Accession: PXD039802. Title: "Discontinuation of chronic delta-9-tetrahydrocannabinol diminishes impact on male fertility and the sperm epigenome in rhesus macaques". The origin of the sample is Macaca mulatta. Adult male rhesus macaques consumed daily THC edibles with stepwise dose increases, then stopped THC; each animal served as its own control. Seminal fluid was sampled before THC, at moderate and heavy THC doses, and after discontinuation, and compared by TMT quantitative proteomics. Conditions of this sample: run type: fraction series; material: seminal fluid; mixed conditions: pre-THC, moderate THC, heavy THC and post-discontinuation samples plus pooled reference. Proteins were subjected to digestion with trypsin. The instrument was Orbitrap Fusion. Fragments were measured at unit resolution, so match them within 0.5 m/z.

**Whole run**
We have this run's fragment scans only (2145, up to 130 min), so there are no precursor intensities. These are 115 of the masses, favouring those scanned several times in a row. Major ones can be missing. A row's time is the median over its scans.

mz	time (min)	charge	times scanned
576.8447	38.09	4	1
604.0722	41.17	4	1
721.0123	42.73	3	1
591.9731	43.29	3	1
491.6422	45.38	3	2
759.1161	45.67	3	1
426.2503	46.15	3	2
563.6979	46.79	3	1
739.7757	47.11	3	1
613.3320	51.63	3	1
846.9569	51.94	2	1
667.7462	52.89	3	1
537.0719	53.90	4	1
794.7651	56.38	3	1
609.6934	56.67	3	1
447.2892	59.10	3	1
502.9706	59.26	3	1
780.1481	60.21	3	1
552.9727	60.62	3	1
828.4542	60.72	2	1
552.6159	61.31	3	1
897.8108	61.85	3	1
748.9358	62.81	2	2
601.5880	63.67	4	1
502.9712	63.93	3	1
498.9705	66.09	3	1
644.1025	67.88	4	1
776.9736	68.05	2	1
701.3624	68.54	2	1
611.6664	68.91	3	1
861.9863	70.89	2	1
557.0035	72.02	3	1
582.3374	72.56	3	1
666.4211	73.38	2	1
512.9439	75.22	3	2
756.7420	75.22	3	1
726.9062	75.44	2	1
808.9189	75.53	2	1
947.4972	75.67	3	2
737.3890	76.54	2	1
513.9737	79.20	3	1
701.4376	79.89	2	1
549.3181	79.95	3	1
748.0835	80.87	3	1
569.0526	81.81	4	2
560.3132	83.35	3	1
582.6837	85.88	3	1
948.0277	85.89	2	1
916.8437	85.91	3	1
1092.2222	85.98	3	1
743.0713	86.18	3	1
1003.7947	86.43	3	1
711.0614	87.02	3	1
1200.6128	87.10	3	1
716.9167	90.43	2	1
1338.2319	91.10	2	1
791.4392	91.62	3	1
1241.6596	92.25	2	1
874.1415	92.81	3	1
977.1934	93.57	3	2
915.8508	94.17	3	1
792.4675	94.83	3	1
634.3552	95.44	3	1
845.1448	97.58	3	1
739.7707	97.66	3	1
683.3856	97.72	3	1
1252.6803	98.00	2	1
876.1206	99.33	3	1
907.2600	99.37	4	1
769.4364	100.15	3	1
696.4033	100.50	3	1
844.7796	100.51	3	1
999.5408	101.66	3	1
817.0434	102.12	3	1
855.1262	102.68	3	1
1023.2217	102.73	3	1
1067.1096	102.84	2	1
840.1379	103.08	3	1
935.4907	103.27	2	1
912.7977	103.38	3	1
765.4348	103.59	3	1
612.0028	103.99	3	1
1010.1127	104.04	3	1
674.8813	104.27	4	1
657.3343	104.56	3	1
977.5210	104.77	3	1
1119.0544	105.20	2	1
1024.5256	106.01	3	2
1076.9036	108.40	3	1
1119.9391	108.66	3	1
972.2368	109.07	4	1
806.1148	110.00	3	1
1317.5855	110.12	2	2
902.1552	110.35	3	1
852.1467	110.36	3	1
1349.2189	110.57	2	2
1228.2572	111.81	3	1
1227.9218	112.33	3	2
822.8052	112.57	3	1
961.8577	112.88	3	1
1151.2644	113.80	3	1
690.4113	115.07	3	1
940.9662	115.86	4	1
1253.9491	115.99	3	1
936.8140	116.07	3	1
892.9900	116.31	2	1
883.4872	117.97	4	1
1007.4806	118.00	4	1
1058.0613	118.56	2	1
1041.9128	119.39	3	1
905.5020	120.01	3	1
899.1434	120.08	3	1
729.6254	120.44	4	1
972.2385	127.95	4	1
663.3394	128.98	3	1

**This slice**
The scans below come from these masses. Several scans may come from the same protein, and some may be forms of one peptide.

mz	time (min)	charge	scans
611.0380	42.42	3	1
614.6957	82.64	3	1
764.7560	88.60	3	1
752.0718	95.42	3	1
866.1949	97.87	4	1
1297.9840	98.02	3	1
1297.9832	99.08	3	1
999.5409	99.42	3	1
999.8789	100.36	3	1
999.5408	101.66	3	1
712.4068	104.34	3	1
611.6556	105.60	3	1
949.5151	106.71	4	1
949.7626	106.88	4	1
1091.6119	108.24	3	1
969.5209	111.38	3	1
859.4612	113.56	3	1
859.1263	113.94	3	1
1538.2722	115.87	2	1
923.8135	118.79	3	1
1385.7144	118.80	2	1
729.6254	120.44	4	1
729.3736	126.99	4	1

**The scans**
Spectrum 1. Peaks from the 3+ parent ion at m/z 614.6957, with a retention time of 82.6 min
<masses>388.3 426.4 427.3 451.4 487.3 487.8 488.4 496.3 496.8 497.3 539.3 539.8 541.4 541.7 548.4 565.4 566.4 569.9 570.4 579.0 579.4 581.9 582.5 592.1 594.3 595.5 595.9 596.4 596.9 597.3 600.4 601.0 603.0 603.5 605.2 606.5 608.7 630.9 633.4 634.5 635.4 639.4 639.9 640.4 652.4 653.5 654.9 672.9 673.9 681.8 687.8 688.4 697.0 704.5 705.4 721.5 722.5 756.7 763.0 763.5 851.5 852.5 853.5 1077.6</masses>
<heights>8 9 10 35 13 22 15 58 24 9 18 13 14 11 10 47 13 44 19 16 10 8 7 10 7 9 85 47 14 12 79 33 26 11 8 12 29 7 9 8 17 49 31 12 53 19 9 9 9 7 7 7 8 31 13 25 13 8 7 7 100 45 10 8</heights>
Interpretation: (tmtpro)-QSIAFPELSNK(tmtpro) (99%)
From: Beta-hexosaminidase (HEXB, A0A5F7ZGX4)
Explained peaks: 426.4 is b5 2+, 451.4 is y1, 496.3 is y6 2+, 539.3 is b7 2+, 548.4 is y2-NH3, 565.4 is y2, 566.4 is y2 isotope, 569.9 is y7 2+, 595.9 is b8 2+, 608.7 is prec-H2O 3+, 633.4 is b3, 635.4 is y3-NH3, 639.4 is b9 2+, 652.4 is y3, 653.5 is y3 isotope, 704.5 is b4, 851.5 is b5, 852.5 is b5 isotope, 1077.6 is b7

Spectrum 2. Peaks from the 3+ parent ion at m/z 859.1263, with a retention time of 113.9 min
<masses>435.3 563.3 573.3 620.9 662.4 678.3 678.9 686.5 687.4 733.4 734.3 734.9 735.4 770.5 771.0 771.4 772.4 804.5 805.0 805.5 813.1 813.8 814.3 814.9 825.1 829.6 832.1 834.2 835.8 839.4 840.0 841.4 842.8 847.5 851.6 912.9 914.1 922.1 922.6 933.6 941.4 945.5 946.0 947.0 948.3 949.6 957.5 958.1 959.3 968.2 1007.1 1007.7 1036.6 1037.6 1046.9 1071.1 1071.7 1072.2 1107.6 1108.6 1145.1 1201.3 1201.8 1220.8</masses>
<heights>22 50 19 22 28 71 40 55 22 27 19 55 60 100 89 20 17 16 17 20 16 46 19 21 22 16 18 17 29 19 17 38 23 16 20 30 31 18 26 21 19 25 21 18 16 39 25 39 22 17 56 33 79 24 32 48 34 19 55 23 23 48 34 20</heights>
Interpretation: (tmtpro)-MHIPESLQDLASSEAVQFLR (99%)
From: Synaptogyrin (EGK_10835, A0A8J8YFU3)
Explained peaks: 435.3 is y3, 563.3 is y4, 573.3 is b2, 620.9 is b8 2+, 662.4 is y5, 678.3 is b9 2+, 686.5 is b3, 687.4 is b3 isotope, 733.4 is y6, 734.9 is b10 2+, 770.5 is b11 2+, 805.0 is b12-H2O 2+, 813.8 is b12 2+, 922.1 is b14 2+, 945.5 is y17 2+, 949.6 is y8, 957.5 is b15 2+, 1007.1 is b16 2+, 1036.6 is y9, 1037.6 is y9 isotope, 1107.6 is y10, 1108.6 is y10 isotope, 1201.3 is b19 2+, 1220.8 is y11

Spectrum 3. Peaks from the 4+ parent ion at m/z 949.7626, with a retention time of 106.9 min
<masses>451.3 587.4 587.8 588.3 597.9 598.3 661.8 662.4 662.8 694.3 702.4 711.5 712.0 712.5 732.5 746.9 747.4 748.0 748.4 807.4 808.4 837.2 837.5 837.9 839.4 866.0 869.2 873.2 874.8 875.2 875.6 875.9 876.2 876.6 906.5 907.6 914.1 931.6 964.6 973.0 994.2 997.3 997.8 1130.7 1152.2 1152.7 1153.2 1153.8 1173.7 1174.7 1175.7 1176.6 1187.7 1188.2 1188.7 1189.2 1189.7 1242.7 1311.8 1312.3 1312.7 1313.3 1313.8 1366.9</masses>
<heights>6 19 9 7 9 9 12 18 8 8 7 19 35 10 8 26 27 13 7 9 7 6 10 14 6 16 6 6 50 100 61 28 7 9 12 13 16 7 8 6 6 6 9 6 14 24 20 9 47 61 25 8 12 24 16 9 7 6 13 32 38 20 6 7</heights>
Interpretation: (tmtpro)-AYYHLLEQVAPK(tmtpro)GDEEGIPAVVIDM(ox)SGLR picked at isotope +1 (60%); else (tmtpro)-AYYHLLEQ(deam)VAPK(tmtpro)GDEEGIPAVVIDM(ox)SGLR (25%)
The 1 Da shift has two readings: isotope or deamidation.
From: Lymphocyte cytosolic protein 1 (LCP1, F7HQU5)
Explained peaks under the best match: 587.4 is y11 2+, 597.9 is b7 2+, 661.8 is b8 2+, 694.3 is y6, 702.4 is b3, 711.5 is b9 2+, 746.9 is b10 2+, 807.4 is y7, 839.4 is b4, 875.2 is b18 3+, 906.5 is y8, 1152.2 is y19 2+, 1153.2 is b15-H2O 2+, 1173.7 is y11, 1187.7 is y20 2+, 1311.8 is b18 2+

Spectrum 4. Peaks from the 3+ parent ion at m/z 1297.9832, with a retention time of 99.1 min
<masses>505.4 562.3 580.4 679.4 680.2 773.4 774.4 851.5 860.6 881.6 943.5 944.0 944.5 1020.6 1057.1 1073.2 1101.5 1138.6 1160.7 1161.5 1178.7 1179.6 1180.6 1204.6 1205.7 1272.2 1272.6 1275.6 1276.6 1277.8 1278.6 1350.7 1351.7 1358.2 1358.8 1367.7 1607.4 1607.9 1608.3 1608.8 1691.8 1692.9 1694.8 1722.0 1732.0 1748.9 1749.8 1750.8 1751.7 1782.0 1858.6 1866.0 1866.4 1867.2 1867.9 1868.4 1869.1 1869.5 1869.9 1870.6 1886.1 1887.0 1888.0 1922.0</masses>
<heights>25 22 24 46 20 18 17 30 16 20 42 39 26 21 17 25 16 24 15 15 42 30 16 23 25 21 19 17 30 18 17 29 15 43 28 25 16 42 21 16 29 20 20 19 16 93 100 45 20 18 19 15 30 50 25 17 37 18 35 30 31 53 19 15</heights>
Interpretation: (tmtpro)-SLGPNSC(cam)SANGPGLYLIHGPN(deam)LYC(cam)YSDVEK(tmtpro) (70%); else (tmtpro)-SLGPNSC(cam)SAN(deam)GPGLYLIHGPNLYC(cam)YSDVEK(tmtpro) (5%)
The site of the modification is ambiguous.
From: Hemopexin (EGK_06541, G7NE15), if the peptide is right
Explained peaks under the best match: 505.4 is b2, 562.3 is b3, 580.4 is y2, 679.4 is y3, 680.2 is y3 isotope, 773.4 is b5, 860.6 is b6, 881.6 is y5 or b15-H2O 2+, 944.0 is y13 2+, 1020.6 is b7, 1057.1 is y15 2+, 1138.6 is y16 2+, 1160.7 is b9-H2O, 1178.7 is b9, 1179.6 is b9 isotope, 1204.6 is y7, 1272.2 is y19 2+, 1275.6 is b10-NH3, 1350.7 is y8-NH3, 1351.7 is y8-NH3 isotope, 1367.7 is y8, 1607.4 is b27 2+, 1608.3 is y26-H2O 2+, 1694.8 is y28 2+, 1732.0 is y12-H2O, 1749.8 is y12, 1750.8 is y12 isotope, 1887.0 is y13, 1888.0 is y13 isotope

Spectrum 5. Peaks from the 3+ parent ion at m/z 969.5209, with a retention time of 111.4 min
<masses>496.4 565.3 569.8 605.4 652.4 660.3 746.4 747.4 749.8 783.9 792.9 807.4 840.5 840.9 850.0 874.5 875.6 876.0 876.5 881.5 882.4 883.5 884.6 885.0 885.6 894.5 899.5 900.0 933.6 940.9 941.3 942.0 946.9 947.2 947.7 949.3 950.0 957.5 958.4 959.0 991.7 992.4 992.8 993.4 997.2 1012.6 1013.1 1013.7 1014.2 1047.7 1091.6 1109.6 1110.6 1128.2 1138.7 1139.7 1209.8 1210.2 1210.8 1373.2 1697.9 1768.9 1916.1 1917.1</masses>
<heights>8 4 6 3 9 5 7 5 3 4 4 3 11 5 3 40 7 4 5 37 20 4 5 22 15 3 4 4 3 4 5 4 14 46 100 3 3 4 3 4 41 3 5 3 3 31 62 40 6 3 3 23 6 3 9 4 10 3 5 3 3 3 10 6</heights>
Against scan 1, this peptide measures about 1064.48 Da heavier. The peaks in common include scan 1's y2, y3 and y6 2+. Shifted by that mass, divided by the ion's charge: that scan's b3 to 1697.9 (b12 here), b4 to 1768.9 (b13 here), b5 to 1916.1 (b14 here), b8 2+ to 1128.2 (b17 2+ here).
Interpretation: (tmtpro)-IVDDQSFPYQSIAFPELSNK(tmtpro) (90%)
From: Beta-hexosaminidase (HEXB, A0A5F7ZGX4)
Explained peaks: 496.4 is y6 2+, 565.3 is y2, 605.4 is y8 2+, 652.4 is y3, 792.9 is b11 2+, 840.5 is b12-H2O 2+, 875.6 is b5, 876.0 is b13-H2O 2+, 885.0 is b13 2+, 894.5 is y5, 899.5 is y13 2+, 991.7 is y6, 1091.6 is b7-H2O, 1109.6 is b7, 1110.6 is b7 isotope, 1128.2 is b17 2+, 1209.8 is y8, 1697.9 is b12, 1768.9 is b13, 1916.1 is b14, 1917.1 is b14 isotope

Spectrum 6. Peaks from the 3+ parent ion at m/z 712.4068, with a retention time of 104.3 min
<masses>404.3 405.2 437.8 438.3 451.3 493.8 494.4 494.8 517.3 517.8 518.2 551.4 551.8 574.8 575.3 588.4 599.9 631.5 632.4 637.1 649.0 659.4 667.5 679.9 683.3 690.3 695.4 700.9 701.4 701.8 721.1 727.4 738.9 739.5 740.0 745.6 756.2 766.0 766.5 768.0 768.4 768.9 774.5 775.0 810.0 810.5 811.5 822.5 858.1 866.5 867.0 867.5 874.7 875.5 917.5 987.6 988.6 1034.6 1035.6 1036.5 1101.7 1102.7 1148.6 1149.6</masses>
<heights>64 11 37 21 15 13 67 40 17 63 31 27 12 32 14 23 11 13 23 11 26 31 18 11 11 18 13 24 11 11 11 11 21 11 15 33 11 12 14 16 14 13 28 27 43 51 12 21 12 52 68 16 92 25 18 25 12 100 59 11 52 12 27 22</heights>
Interpretation: (tmtpro)-LLTIEINPDYAAITQR (99%)
From: catechol O-methyltransferase (COMT, A0A5F7ZLM3)
Explained peaks: 404.3 is y3, 405.2 is y3 isotope, 517.3 is y4, 517.8 is y9 2+, 574.8 is y10 2+, 588.4 is y5, 599.9 is b8 2+, 631.5 is y11 2+, 632.4 is b3, 659.4 is y6, 738.9 is b10 2+, 745.6 is b4, 774.5 is b11 2+, 810.0 is b12 2+, 822.5 is y7, 866.5 is b13 2+, 874.7 is b5, 875.5 is b5 isotope, 987.6 is b6, 988.6 is b6 isotope, 1034.6 is y9, 1035.6 is y9 isotope, 1101.7 is b7, 1102.7 is b7 isotope, 1148.6 is y10, 1149.6 is y10 isotope

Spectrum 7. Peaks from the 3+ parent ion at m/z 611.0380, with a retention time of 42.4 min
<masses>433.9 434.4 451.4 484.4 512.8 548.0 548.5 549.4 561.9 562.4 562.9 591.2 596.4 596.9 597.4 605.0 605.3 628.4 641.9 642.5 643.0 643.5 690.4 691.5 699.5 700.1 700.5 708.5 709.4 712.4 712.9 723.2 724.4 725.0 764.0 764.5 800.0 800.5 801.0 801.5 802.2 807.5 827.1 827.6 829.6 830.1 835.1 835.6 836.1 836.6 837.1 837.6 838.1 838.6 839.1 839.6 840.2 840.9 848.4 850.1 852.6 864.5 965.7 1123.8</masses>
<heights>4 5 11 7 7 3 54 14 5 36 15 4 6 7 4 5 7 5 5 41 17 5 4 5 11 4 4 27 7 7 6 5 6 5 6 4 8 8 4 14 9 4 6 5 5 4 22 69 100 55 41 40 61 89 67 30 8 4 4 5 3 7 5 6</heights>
Interpretation: (tmtpro)-EK(tmtpro)TGVC(cam)PK(tmtpro) (99%)
From: WAP four-disulfide core domain protein 2 (WFDC2, F7HII1)
Explained peaks: 451.4 is y1, 512.8 is b4 2+, 548.5 is y2, 549.4 is y2 isotope, 562.4 is b5 2+, 642.5 is b6 2+, 699.5 is y7 2+, 708.5 is y3, 709.4 is y3 isotope, 807.5 is y4, 838.6 is a2, 864.5 is y5, 965.7 is y6, 1123.8 is b5

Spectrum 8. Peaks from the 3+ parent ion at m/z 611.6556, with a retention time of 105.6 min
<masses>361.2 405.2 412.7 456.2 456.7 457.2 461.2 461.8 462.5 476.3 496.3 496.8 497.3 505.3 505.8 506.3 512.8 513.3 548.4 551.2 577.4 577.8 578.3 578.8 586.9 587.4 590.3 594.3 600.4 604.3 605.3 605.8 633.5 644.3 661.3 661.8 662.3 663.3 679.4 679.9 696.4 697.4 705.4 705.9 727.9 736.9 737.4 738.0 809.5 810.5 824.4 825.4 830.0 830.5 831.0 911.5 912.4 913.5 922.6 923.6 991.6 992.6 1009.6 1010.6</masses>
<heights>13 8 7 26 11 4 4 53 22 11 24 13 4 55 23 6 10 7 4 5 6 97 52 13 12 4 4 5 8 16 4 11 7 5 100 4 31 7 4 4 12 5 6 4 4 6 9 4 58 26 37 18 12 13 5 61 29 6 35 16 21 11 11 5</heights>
Interpretation: (tmtpro)-YLDLISYGQDWR (99%)
From: Beta-hexosaminidase (HEXB, A0A5F7ZGX4)
Explained peaks: 361.2 is y2, 412.7 is y6 2+, 456.2 is y7 2+, 461.8 is b5 2+, 476.3 is y3, 496.3 is b6-H2O 2+, 505.3 is b6 2+, 512.8 is y8 2+, 577.8 is b7-H2O 2+, 586.9 is b7 2+, 604.3 is y4, 605.3 is y4 isotope, 605.8 is prec-H2O 3+, 644.3 is y5-NH3, 661.3 is y5, 696.4 is b3, 697.4 is b3 isotope, 727.9 is b10-H2O 2+, 736.9 is b10 2+, 809.5 is b4, 810.5 is b4 isotope, 824.4 is y6, 825.4 is y6 isotope, 830.0 is b11 2+, 911.5 is y7, 912.4 is y7 isotope, 922.6 is b5, 923.6 is b5 isotope, 991.6 is b6-H2O, 992.6 is b6-H2O isotope, 1009.6 is b6, 1010.6 is b6 isotope

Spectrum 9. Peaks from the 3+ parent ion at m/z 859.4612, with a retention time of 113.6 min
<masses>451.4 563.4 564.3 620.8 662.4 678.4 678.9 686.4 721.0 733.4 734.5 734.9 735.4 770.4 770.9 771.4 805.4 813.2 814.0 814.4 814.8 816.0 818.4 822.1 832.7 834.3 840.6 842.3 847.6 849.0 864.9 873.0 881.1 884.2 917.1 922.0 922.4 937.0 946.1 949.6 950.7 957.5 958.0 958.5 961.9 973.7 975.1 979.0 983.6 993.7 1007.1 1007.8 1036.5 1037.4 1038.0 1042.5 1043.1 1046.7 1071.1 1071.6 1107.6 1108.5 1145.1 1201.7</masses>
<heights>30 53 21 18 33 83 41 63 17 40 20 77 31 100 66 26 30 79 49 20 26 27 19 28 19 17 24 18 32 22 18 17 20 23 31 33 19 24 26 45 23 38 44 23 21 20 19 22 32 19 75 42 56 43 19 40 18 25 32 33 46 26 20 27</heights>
Interpretation: (tmtpro)-MHIPESLQDLASSEAVQFLR picked at isotope +1 (98%)
From: Synaptogyrin (EGK_10835, A0A8J8YFU3)
Explained peaks: 563.4 is y4, 564.3 is y4 isotope, 620.8 is b8 2+, 662.4 is y5, 678.4 is b9 2+, 686.4 is b3, 733.4 is y6, 734.5 is y6 isotope, 734.9 is b10 2+, 770.4 is b11 2+, 832.7 is y15 2+, 922.0 is b14 2+, 949.6 is y8, 950.7 is y8 isotope, 957.5 is b15 2+, 1007.1 is b16 2+, 1036.5 is y9, 1037.4 is y9 isotope, 1107.6 is y10, 1108.5 is y10 isotope

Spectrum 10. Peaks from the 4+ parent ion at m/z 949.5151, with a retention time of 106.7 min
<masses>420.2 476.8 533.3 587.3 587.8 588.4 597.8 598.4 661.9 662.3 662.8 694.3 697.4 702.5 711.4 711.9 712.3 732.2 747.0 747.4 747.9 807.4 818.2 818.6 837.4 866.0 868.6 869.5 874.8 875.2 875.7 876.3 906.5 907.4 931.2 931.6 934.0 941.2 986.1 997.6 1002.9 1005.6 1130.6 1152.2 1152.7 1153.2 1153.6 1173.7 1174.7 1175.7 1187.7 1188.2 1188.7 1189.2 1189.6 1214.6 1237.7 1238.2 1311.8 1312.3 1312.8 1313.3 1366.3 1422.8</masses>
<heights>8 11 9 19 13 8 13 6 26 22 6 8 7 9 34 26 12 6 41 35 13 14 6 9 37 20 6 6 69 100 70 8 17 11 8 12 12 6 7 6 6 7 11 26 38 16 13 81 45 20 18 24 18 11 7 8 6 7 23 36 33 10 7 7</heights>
Interpretation: (tmtpro)-AYYHLLEQVAPK(tmtpro)GDEEGIPAVVIDM(ox)SGLR (99%)
From: Lymphocyte cytosolic protein 1 (LCP1, F7HQU5)
Explained peaks: 420.2 is b4 2+, 476.8 is b5 2+, 533.3 is b6 2+, 587.3 is y11 2+, 597.8 is b7 2+, 661.9 is b8 2+, 694.3 is y6, 702.5 is b3, 711.4 is b9 2+, 732.2 is b14 3+, 747.0 is b10 2+, 807.4 is y7, 837.4 is b17 3+, 875.2 is b18 3+, 906.5 is y8, 907.4 is y8 isotope, 1005.6 is y9, 1152.2 is y19 2+, 1173.7 is y11, 1174.7 is y11 isotope, 1187.7 is y20 2+, 1311.8 is b18 2+

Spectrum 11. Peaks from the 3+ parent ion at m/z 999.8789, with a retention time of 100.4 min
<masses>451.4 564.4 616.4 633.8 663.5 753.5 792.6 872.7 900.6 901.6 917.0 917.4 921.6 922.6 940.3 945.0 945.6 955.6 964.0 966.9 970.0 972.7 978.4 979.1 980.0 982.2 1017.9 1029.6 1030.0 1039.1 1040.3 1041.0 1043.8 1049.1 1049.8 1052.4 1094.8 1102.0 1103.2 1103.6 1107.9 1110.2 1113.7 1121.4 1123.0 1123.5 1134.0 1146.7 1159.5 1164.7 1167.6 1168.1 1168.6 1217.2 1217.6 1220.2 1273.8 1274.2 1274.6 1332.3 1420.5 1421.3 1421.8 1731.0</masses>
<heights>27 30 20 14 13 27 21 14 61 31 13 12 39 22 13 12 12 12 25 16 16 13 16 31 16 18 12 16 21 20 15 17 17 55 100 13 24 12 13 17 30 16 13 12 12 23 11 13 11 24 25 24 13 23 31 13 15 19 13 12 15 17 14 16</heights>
Interpretation: (tmtpro)-VLVHFPPGDSYGMQGSVEEVLK(tmtpro) picked at isotope +1 (85%)
From: Alpha-mannosidase 2C1 (MAN2C1, I0FGW0)
Explained peaks: 451.4 is y1, 564.4 is y2, 616.4 is b3, 633.8 is b9 2+, 663.5 is y3, 753.5 is b4, 792.6 is y4, 900.6 is b5, 901.6 is b5 isotope, 917.0 is b14 2+, 921.6 is y5, 922.6 is y5 isotope, 945.6 is b15 2+, 1029.6 is b17-H2O 2+, 1049.1 is y17 2+, 1094.8 is b7, 1103.2 is b18 2+, 1107.9 is y7, 1113.7 is y18-H2O 2+, 1123.0 is y18 2+, 1146.7 is y8-H2O, 1164.7 is y8, 1167.6 is b19 2+, 1217.2 is b20 2+, 1273.8 is b21 2+, 1731.0 is y13

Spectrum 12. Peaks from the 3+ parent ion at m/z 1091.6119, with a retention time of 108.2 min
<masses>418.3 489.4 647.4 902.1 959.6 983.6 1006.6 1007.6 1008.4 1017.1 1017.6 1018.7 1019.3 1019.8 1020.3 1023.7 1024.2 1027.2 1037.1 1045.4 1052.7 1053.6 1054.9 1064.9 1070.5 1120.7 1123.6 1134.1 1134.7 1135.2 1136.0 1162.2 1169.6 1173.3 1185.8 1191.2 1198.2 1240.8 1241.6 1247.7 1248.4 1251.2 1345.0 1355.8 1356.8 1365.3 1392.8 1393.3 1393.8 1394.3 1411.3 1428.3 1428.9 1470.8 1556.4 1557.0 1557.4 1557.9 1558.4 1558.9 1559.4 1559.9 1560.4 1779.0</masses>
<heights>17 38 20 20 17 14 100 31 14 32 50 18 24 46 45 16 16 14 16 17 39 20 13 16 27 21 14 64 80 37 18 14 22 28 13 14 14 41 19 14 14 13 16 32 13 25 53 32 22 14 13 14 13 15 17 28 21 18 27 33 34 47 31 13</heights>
Interpretation: (tmtpro)-LAPGTIVEVWK(tmtpro)DN(deam)AYPEELSK(tmtpro) (90%)
From: Beta-hexosaminidase (HEXB, A0A5F7ZGX4)
Explained peaks: 418.3 is b1, 489.4 is b2, 902.1 is b11 2+, 959.6 is b12 2+, 1006.6 is y6, 1007.6 is y6 isotope, 1017.1 is b13 2+, 1045.4 is y12 2+, 1052.7 is b14 2+, 1134.1 is b15 2+, 1169.6 is y7, 1240.8 is y8, 1241.6 is y8 isotope, 1355.8 is y9, 1356.8 is y9 isotope, 1392.8 is y19 2+, 1428.3 is y20 2+, 1470.8 is y10

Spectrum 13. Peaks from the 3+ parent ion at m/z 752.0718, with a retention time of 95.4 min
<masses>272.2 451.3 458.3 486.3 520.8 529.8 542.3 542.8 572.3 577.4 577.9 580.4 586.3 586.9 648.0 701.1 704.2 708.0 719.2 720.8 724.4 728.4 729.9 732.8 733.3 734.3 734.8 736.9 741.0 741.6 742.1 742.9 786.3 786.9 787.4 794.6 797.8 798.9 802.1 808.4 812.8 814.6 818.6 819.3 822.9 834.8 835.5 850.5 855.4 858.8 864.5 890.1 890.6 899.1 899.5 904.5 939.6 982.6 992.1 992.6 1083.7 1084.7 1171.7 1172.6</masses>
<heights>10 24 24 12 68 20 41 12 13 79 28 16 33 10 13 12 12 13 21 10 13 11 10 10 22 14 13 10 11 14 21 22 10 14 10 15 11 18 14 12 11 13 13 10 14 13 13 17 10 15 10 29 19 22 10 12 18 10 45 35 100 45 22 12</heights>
Interpretation: unassigned

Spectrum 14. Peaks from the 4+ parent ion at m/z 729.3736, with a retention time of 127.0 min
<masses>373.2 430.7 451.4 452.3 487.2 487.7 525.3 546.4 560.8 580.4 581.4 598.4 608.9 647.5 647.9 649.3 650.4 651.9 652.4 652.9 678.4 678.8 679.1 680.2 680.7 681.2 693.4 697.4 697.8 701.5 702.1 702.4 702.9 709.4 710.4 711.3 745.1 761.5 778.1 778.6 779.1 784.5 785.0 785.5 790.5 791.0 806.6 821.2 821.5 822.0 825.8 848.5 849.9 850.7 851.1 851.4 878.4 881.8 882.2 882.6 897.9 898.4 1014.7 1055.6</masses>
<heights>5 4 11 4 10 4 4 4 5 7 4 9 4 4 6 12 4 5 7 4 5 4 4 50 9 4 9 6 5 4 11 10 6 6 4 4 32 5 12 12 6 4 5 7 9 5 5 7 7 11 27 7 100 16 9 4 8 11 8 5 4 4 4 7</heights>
Interpretation: (tmtpro)-QLFIGGEAC(cam)LWGEYVDATNLTPR (90%)
From: Beta-hexosaminidase (HEXB, A0A5F7ZGX4)
Explained peaks: 373.2 is y3, 546.4 is b2, 693.4 is b3, 701.5 is y6, 761.5 is y13 2+, 778.6 is a4, 790.5 is b11 2+, 806.6 is b4, 897.9 is y15 2+

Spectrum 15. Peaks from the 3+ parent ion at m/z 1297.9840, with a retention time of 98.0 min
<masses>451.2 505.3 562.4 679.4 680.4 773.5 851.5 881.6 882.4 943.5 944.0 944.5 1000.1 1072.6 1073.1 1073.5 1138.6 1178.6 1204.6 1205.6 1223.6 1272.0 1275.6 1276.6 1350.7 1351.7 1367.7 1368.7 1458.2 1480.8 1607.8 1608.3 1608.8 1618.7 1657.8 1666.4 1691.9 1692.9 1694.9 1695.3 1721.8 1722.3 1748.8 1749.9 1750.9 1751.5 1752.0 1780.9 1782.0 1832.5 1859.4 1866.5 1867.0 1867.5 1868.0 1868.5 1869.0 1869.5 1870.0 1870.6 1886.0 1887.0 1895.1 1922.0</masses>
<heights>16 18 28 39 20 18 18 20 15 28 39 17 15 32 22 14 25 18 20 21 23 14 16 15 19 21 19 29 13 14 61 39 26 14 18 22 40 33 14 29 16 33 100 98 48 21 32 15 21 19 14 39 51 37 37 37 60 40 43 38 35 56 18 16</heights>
Interpretation: (tmtpro)-SLGPNSC(cam)SAN(deam)GPGLYLIHGPNLYC(cam)YSDVEK(tmtpro) (35%); else (tmtpro)-SLGPNSC(cam)SANGPGLYLIHGPN(deam)LYC(cam)YSDVEK(tmtpro) (10%)
The site of the modification is ambiguous.
From: Hemopexin (EGK_06541, G7NE15), if the peptide is right
Explained peaks under the best match: 451.2 is y1, 505.3 is b2, 562.4 is b3, 679.4 is y3, 680.4 is y3 isotope, 773.5 is b5, 881.6 is y5, 943.5 is y13 2+, 1000.1 is y14 2+, 1072.6 is b18 2+, 1178.6 is b9, 1204.6 is y7, 1223.6 is y18 2+, 1272.0 is y19 2+, 1275.6 is b10-H2O, 1350.7 is b11, 1367.7 is y8, 1480.8 is y9, 1691.9 is y11, 1692.9 is y11 isotope, 1748.8 is y12, 1749.9 is y12 isotope, 1780.9 is b15, 1886.0 is y13

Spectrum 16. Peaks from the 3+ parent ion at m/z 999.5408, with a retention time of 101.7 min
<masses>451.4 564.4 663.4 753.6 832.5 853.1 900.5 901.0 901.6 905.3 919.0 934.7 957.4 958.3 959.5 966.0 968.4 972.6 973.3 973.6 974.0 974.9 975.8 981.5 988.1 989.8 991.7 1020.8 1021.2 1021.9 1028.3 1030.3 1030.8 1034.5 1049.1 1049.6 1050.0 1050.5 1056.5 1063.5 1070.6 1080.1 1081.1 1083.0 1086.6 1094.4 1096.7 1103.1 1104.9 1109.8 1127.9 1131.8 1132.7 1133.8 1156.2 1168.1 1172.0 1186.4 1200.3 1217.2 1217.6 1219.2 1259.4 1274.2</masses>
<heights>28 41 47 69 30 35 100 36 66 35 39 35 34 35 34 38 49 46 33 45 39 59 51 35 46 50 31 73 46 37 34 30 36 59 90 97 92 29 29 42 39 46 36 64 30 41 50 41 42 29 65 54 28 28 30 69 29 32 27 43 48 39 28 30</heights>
Interpretation: (tmtpro)-VLVHFPPGDSYGMQGSVEEVLK(tmtpro) (90%)
From: Alpha-mannosidase 2C1 (MAN2C1, I0FGW0)
Explained peaks: 451.4 is y1, 564.4 is y2, 663.4 is y3, 753.6 is b4, 853.1 is b13 2+, 900.5 is b5, 1020.8 is y6, 1049.1 is y17 2+, 1103.1 is b18 2+, 1133.8 is b8-H2O, 1168.1 is b19 2+, 1217.2 is b20 2+

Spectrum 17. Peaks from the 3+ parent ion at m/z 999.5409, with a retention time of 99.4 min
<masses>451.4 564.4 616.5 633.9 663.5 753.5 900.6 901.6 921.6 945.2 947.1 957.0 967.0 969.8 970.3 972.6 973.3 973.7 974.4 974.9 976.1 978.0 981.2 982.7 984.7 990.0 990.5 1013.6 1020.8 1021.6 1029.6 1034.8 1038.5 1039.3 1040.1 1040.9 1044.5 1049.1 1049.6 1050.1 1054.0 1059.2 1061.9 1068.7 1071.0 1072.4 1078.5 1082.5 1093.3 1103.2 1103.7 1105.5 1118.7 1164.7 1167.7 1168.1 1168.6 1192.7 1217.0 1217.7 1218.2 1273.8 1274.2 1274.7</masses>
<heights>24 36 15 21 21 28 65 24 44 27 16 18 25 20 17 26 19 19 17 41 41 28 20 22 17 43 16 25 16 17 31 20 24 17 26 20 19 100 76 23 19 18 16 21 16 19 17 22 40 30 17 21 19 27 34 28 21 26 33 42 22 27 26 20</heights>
Same precursor as scan 16, but 2 min earlier. The peaks in common include scan 16's b18 2+, b19 2+, b20 2+, y1, y2, y3, y6 and y17 2+.
Interpretation: (tmtpro)-VLVHFPPGDSYGMQGSVEEVLK(tmtpro) (99%)
From: Alpha-mannosidase 2C1 (MAN2C1, I0FGW0)
Explained peaks: 451.4 is y1, 564.4 is y2, 616.5 is b3, 633.9 is b9 2+, 663.5 is y3, 753.5 is b4, 900.6 is b5, 901.6 is b5 isotope, 921.6 is y5, 1020.8 is y6, 1029.6 is b17-H2O 2+, 1038.5 is b17 2+, 1049.1 is y17 2+, 1103.2 is b18 2+, 1164.7 is y8, 1167.7 is b19 2+, 1217.0 is b20 2+, 1273.8 is b21 2+

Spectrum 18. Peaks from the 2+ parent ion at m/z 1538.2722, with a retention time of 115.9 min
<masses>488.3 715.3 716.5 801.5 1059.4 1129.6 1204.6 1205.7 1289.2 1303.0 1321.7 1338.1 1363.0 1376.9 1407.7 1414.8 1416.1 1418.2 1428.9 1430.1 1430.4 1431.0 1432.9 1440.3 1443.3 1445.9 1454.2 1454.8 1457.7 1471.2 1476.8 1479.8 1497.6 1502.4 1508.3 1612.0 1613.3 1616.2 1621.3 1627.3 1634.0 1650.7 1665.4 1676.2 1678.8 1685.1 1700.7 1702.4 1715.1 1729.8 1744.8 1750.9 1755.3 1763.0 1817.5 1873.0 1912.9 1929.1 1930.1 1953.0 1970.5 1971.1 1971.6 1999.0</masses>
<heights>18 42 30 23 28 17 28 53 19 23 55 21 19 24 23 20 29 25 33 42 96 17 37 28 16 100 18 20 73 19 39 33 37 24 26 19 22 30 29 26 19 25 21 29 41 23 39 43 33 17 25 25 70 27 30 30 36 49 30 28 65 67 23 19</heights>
Interpretation: (tmtpro)-VPVDPATYGQFYGGDSYIILYNYR (60%)
From: Gelsolin (GSN, F7HP21), if the peptide is right
Explained peaks: 715.3 is b4, 1129.6 is b8-H2O, 1204.6 is y9 or b9, 1376.9 is y11, 1479.8 is b11, 1929.1 is y16, 1930.1 is y16 isotope

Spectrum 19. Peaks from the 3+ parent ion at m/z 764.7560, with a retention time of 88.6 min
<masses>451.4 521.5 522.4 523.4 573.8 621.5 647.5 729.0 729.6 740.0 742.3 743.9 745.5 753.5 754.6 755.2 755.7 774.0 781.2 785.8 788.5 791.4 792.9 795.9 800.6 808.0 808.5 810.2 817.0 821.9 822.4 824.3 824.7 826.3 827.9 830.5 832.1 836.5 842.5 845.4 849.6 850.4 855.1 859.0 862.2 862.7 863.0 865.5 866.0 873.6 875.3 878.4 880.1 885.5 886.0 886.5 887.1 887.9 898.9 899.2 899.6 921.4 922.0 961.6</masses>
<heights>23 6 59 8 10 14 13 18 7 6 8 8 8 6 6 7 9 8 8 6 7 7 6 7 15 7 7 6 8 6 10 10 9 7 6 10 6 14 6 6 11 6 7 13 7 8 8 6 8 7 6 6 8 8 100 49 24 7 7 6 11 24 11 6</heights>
Interpretation: (tmtpro)-DATQQLQGFYSQVAK(tmtpro) (90%)
From: Inter-alpha-trypsin inhibitor heavy chain H1 (ITIH1, F7GAT9)
Explained peaks: 451.4 is y1, 522.4 is y2, 523.4 is y2 isotope, 573.8 is y7 2+ or b8 2+, 621.5 is y3, 647.5 is b9 2+, 729.0 is b10 2+, 830.5 is b5-H2O, 836.5 is y5 or b12 2+, 886.0 is b13 2+, 921.4 is b14 2+, 961.6 is b6

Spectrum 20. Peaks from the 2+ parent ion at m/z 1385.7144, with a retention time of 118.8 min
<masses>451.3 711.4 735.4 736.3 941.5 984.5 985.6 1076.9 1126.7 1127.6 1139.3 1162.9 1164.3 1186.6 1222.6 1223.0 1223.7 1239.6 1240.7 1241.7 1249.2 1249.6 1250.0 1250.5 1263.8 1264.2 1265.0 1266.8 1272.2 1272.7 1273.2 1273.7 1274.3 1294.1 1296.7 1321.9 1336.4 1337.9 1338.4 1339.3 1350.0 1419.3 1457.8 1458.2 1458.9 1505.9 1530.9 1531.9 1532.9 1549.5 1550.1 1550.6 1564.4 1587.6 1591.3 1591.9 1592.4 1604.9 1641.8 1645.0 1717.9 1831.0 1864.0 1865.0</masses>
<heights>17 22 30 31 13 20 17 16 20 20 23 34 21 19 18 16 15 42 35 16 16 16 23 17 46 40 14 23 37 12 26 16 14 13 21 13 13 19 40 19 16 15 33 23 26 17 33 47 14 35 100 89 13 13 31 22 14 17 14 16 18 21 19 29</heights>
Interpretation: (tmtpro)-VDTDGN(deam)GYISFNELNDLFK(tmtpro) (50%); else (tmtpro)-VDTDGNGYISFN(deam)ELNDLFK(tmtpro) (10%)
The site of the modification is ambiguous.
From: Lymphocyte cytosolic protein 1 (LCP1, F7HQU5), if the peptide is right
Explained peaks under the best match: 451.3 is y1, 711.4 is y3, 735.4 is b4, 1126.7 is y17 2+, 1222.6 is b9-H2O, 1296.7 is y8, 1457.8 is b11-NH3, 1530.9 is y10, 1717.9 is b13, 1831.0 is b14, 1864.0 is y13

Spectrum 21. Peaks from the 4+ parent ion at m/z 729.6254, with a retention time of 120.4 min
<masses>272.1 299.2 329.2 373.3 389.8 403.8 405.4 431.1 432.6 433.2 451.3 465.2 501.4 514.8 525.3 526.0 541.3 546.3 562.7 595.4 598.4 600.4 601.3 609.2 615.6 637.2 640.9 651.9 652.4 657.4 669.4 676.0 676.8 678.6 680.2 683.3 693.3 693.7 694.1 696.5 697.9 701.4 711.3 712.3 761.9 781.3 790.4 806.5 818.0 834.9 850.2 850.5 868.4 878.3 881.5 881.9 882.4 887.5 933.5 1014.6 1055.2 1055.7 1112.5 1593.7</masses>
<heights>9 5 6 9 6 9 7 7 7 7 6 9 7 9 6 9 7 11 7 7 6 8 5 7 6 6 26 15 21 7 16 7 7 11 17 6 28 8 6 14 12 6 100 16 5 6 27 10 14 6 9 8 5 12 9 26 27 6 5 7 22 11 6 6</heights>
Interpretation: (tmtpro)-QLFIGGEAC(cam)LWGEYVDATNLTPR picked at isotope +1 (99%)
From: Beta-hexosaminidase (HEXB, A0A5F7ZGX4)
Explained peaks: 272.1 is y2, 373.3 is y3, 403.8 is b4 2+, 433.2 is b1, 546.3 is b2, 600.4 is y5, 640.9 is b9 2+, 683.3 is y6-H2O, 693.3 is b3, 701.4 is y6, 781.3 is b11-H2O 2+, 790.4 is b11 2+, 806.5 is b4, 818.0 is y14 2+, 887.5 is y8, 933.5 is y16 2+, 1014.6 is b15 2+, 1055.2 is y19 2+

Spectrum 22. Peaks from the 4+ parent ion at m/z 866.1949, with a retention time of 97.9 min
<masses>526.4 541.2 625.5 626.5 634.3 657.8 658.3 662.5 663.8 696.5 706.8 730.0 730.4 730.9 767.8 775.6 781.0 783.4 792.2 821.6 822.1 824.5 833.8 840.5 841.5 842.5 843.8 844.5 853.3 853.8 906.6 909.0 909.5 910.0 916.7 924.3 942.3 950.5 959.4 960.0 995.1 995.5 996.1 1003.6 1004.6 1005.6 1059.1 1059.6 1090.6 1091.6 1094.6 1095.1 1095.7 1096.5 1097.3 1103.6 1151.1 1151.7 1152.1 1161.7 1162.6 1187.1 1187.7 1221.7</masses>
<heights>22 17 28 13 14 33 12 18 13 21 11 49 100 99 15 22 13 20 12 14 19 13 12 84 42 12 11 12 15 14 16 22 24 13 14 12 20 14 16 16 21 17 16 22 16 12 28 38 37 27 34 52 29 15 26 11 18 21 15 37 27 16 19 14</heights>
Interpretation: (tmtpro)-FPIIVSQDC(cam)GHEETAQAIASYGSAVTHIR (99%)
From: Alpha-1,3-mannosyl-glycoprotein 2-beta-N-acetylglucosaminyltransferase (MGAT1, G7MUK4)
Explained peaks: 526.4 is y4, 625.5 is y5, 626.5 is y5 isotope, 662.5 is b3, 696.5 is y6, 775.6 is b4, 783.4 is y7, 840.5 is y8, 841.5 is y8 isotope, 844.5 is b12 2+, 909.0 is b13 2+, 995.1 is b15 2+, 1003.6 is y9, 1004.6 is y9 isotope, 1059.1 is b16 2+ or b27 3+, 1090.6 is y10, 1091.6 is y10 isotope, 1094.6 is b17 2+, 1151.1 is b18 2+, 1161.7 is y11, 1162.6 is y11 isotope

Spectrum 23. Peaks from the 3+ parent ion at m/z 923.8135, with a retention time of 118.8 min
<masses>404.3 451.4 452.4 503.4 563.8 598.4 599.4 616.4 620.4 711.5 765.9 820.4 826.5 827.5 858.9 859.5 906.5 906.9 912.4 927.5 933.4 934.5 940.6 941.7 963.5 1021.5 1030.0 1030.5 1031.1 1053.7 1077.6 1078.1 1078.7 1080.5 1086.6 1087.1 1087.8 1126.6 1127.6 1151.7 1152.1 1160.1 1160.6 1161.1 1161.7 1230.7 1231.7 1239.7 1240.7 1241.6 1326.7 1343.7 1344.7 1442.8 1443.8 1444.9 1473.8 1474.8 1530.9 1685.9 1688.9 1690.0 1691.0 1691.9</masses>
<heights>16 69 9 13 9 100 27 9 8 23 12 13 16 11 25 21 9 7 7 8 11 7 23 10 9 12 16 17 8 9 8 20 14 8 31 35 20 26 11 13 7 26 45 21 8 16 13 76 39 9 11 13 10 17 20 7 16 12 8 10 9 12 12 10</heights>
Interpretation: (tmtpro)-VDTDGNGYISFNELNDLFK(tmtpro) (99%)
From: Lymphocyte cytosolic protein 1 (LCP1, F7HQU5)
Explained peaks: 404.3 is b1, 451.4 is y1, 452.4 is y1 isotope, 598.4 is y2, 599.4 is y2 isotope, 620.4 is b3 or b9 2+, 711.5 is y3, 765.9 is y10 2+, 826.5 is y4, 827.5 is y4 isotope, 858.9 is b13 2+, 906.5 is b6, 940.6 is y5, 941.7 is y5 isotope, 963.5 is b7, 1030.0 is b16 2+, 1053.7 is y6, 1077.6 is b17-H2O 2+, 1086.6 is b17 2+, 1126.6 is b8, 1127.6 is b8 isotope, 1160.1 is b18 2+, 1239.7 is b9, 1240.7 is b9 isotope, 1326.7 is b10, 1443.8 is y9, 1444.9 is y9 isotope, 1473.8 is b11, 1474.8 is b11 isotope, 1530.9 is y10

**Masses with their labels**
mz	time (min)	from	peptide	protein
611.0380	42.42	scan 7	(tmtpro)-EK(tmtpro)TGVC(cam)PK(tmtpro)	WFDC2
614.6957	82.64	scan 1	(tmtpro)-QSIAFPELSNK(tmtpro)	HEXB
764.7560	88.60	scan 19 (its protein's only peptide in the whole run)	(tmtpro)-DATQQLQGFYSQVAK(tmtpro)	ITIH1 (rests on one peptide)
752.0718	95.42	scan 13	no label	-
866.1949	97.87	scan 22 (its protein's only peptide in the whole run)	(tmtpro)-FPIIVSQDC(cam)GHEETAQAIASYGSAVTHIR	MGAT1 (rests on one peptide)
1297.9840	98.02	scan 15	(tmtpro)-SLGPNSC(cam)SAN(deam)GPGLYLIHGPNLYC(cam)YSDVEK(tmtpro) (only a guess)	Hemopexin (G7NE15), if the peptide is right
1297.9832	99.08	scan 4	(tmtpro)-SLGPNSC(cam)SANGPGLYLIHGPN(deam)LYC(cam)YSDVEK(tmtpro) (uncertain)	Hemopexin (G7NE15), if the peptide is right
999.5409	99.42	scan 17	(tmtpro)-VLVHFPPGDSYGMQGSVEEVLK(tmtpro)	MAN2C1
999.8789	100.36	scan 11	(tmtpro)-VLVHFPPGDSYGMQGSVEEVLK(tmtpro) picked at isotope +1	MAN2C1
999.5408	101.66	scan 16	(tmtpro)-VLVHFPPGDSYGMQGSVEEVLK(tmtpro)	MAN2C1
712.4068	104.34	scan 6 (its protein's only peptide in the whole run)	(tmtpro)-LLTIEINPDYAAITQR	COMT (rests on one peptide)
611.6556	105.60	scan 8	(tmtpro)-YLDLISYGQDWR	HEXB
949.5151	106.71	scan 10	(tmtpro)-AYYHLLEQVAPK(tmtpro)GDEEGIPAVVIDM(ox)SGLR	LCP1
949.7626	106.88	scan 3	(tmtpro)-AYYHLLEQVAPK(tmtpro)GDEEGIPAVVIDM(ox)SGLR picked at isotope +1 (uncertain)	LCP1
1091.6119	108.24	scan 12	(tmtpro)-LAPGTIVEVWK(tmtpro)DN(deam)AYPEELSK(tmtpro)	HEXB
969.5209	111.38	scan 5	(tmtpro)-IVDDQSFPYQSIAFPELSNK(tmtpro)	HEXB
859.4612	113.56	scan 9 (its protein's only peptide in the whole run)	(tmtpro)-MHIPESLQDLASSEAVQFLR picked at isotope +1	Synaptogyrin (A0A8J8YFU3) (rests on one peptide)
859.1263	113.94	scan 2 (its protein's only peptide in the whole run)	(tmtpro)-MHIPESLQDLASSEAVQFLR	Synaptogyrin (A0A8J8YFU3) (rests on one peptide)
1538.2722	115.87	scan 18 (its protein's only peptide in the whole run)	(tmtpro)-VPVDPATYGQFYGGDSYIILYNYR (uncertain)	GSN, if the peptide is right (rests on one peptide)
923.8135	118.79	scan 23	(tmtpro)-VDTDGNGYISFNELNDLFK(tmtpro)	LCP1
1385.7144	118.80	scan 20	(tmtpro)-VDTDGN(deam)GYISFNELNDLFK(tmtpro) (only a guess)	LCP1, if the peptide is right
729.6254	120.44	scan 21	(tmtpro)-QLFIGGEAC(cam)LWGEYVDATNLTPR picked at isotope +1	HEXB
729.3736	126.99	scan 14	(tmtpro)-QLFIGGEAC(cam)LWGEYVDATNLTPR	HEXB

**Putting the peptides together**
- Scans 1, 5, 8, 12, 14 and 21: 5 peptides of Beta-hexosaminidase (HEXB, A0A5F7ZGX4). These scans cover residues 239-258, 416-436, 451-462 and 480-502 of its 557 residues.
- Scans 3, 10 and 23: 2 peptides of Lymphocyte cytosolic protein 1 (LCP1, F7HQU5). These scans cover residues 21-39 and 307-335 of its 636 residues. Scan 20 may belong here too.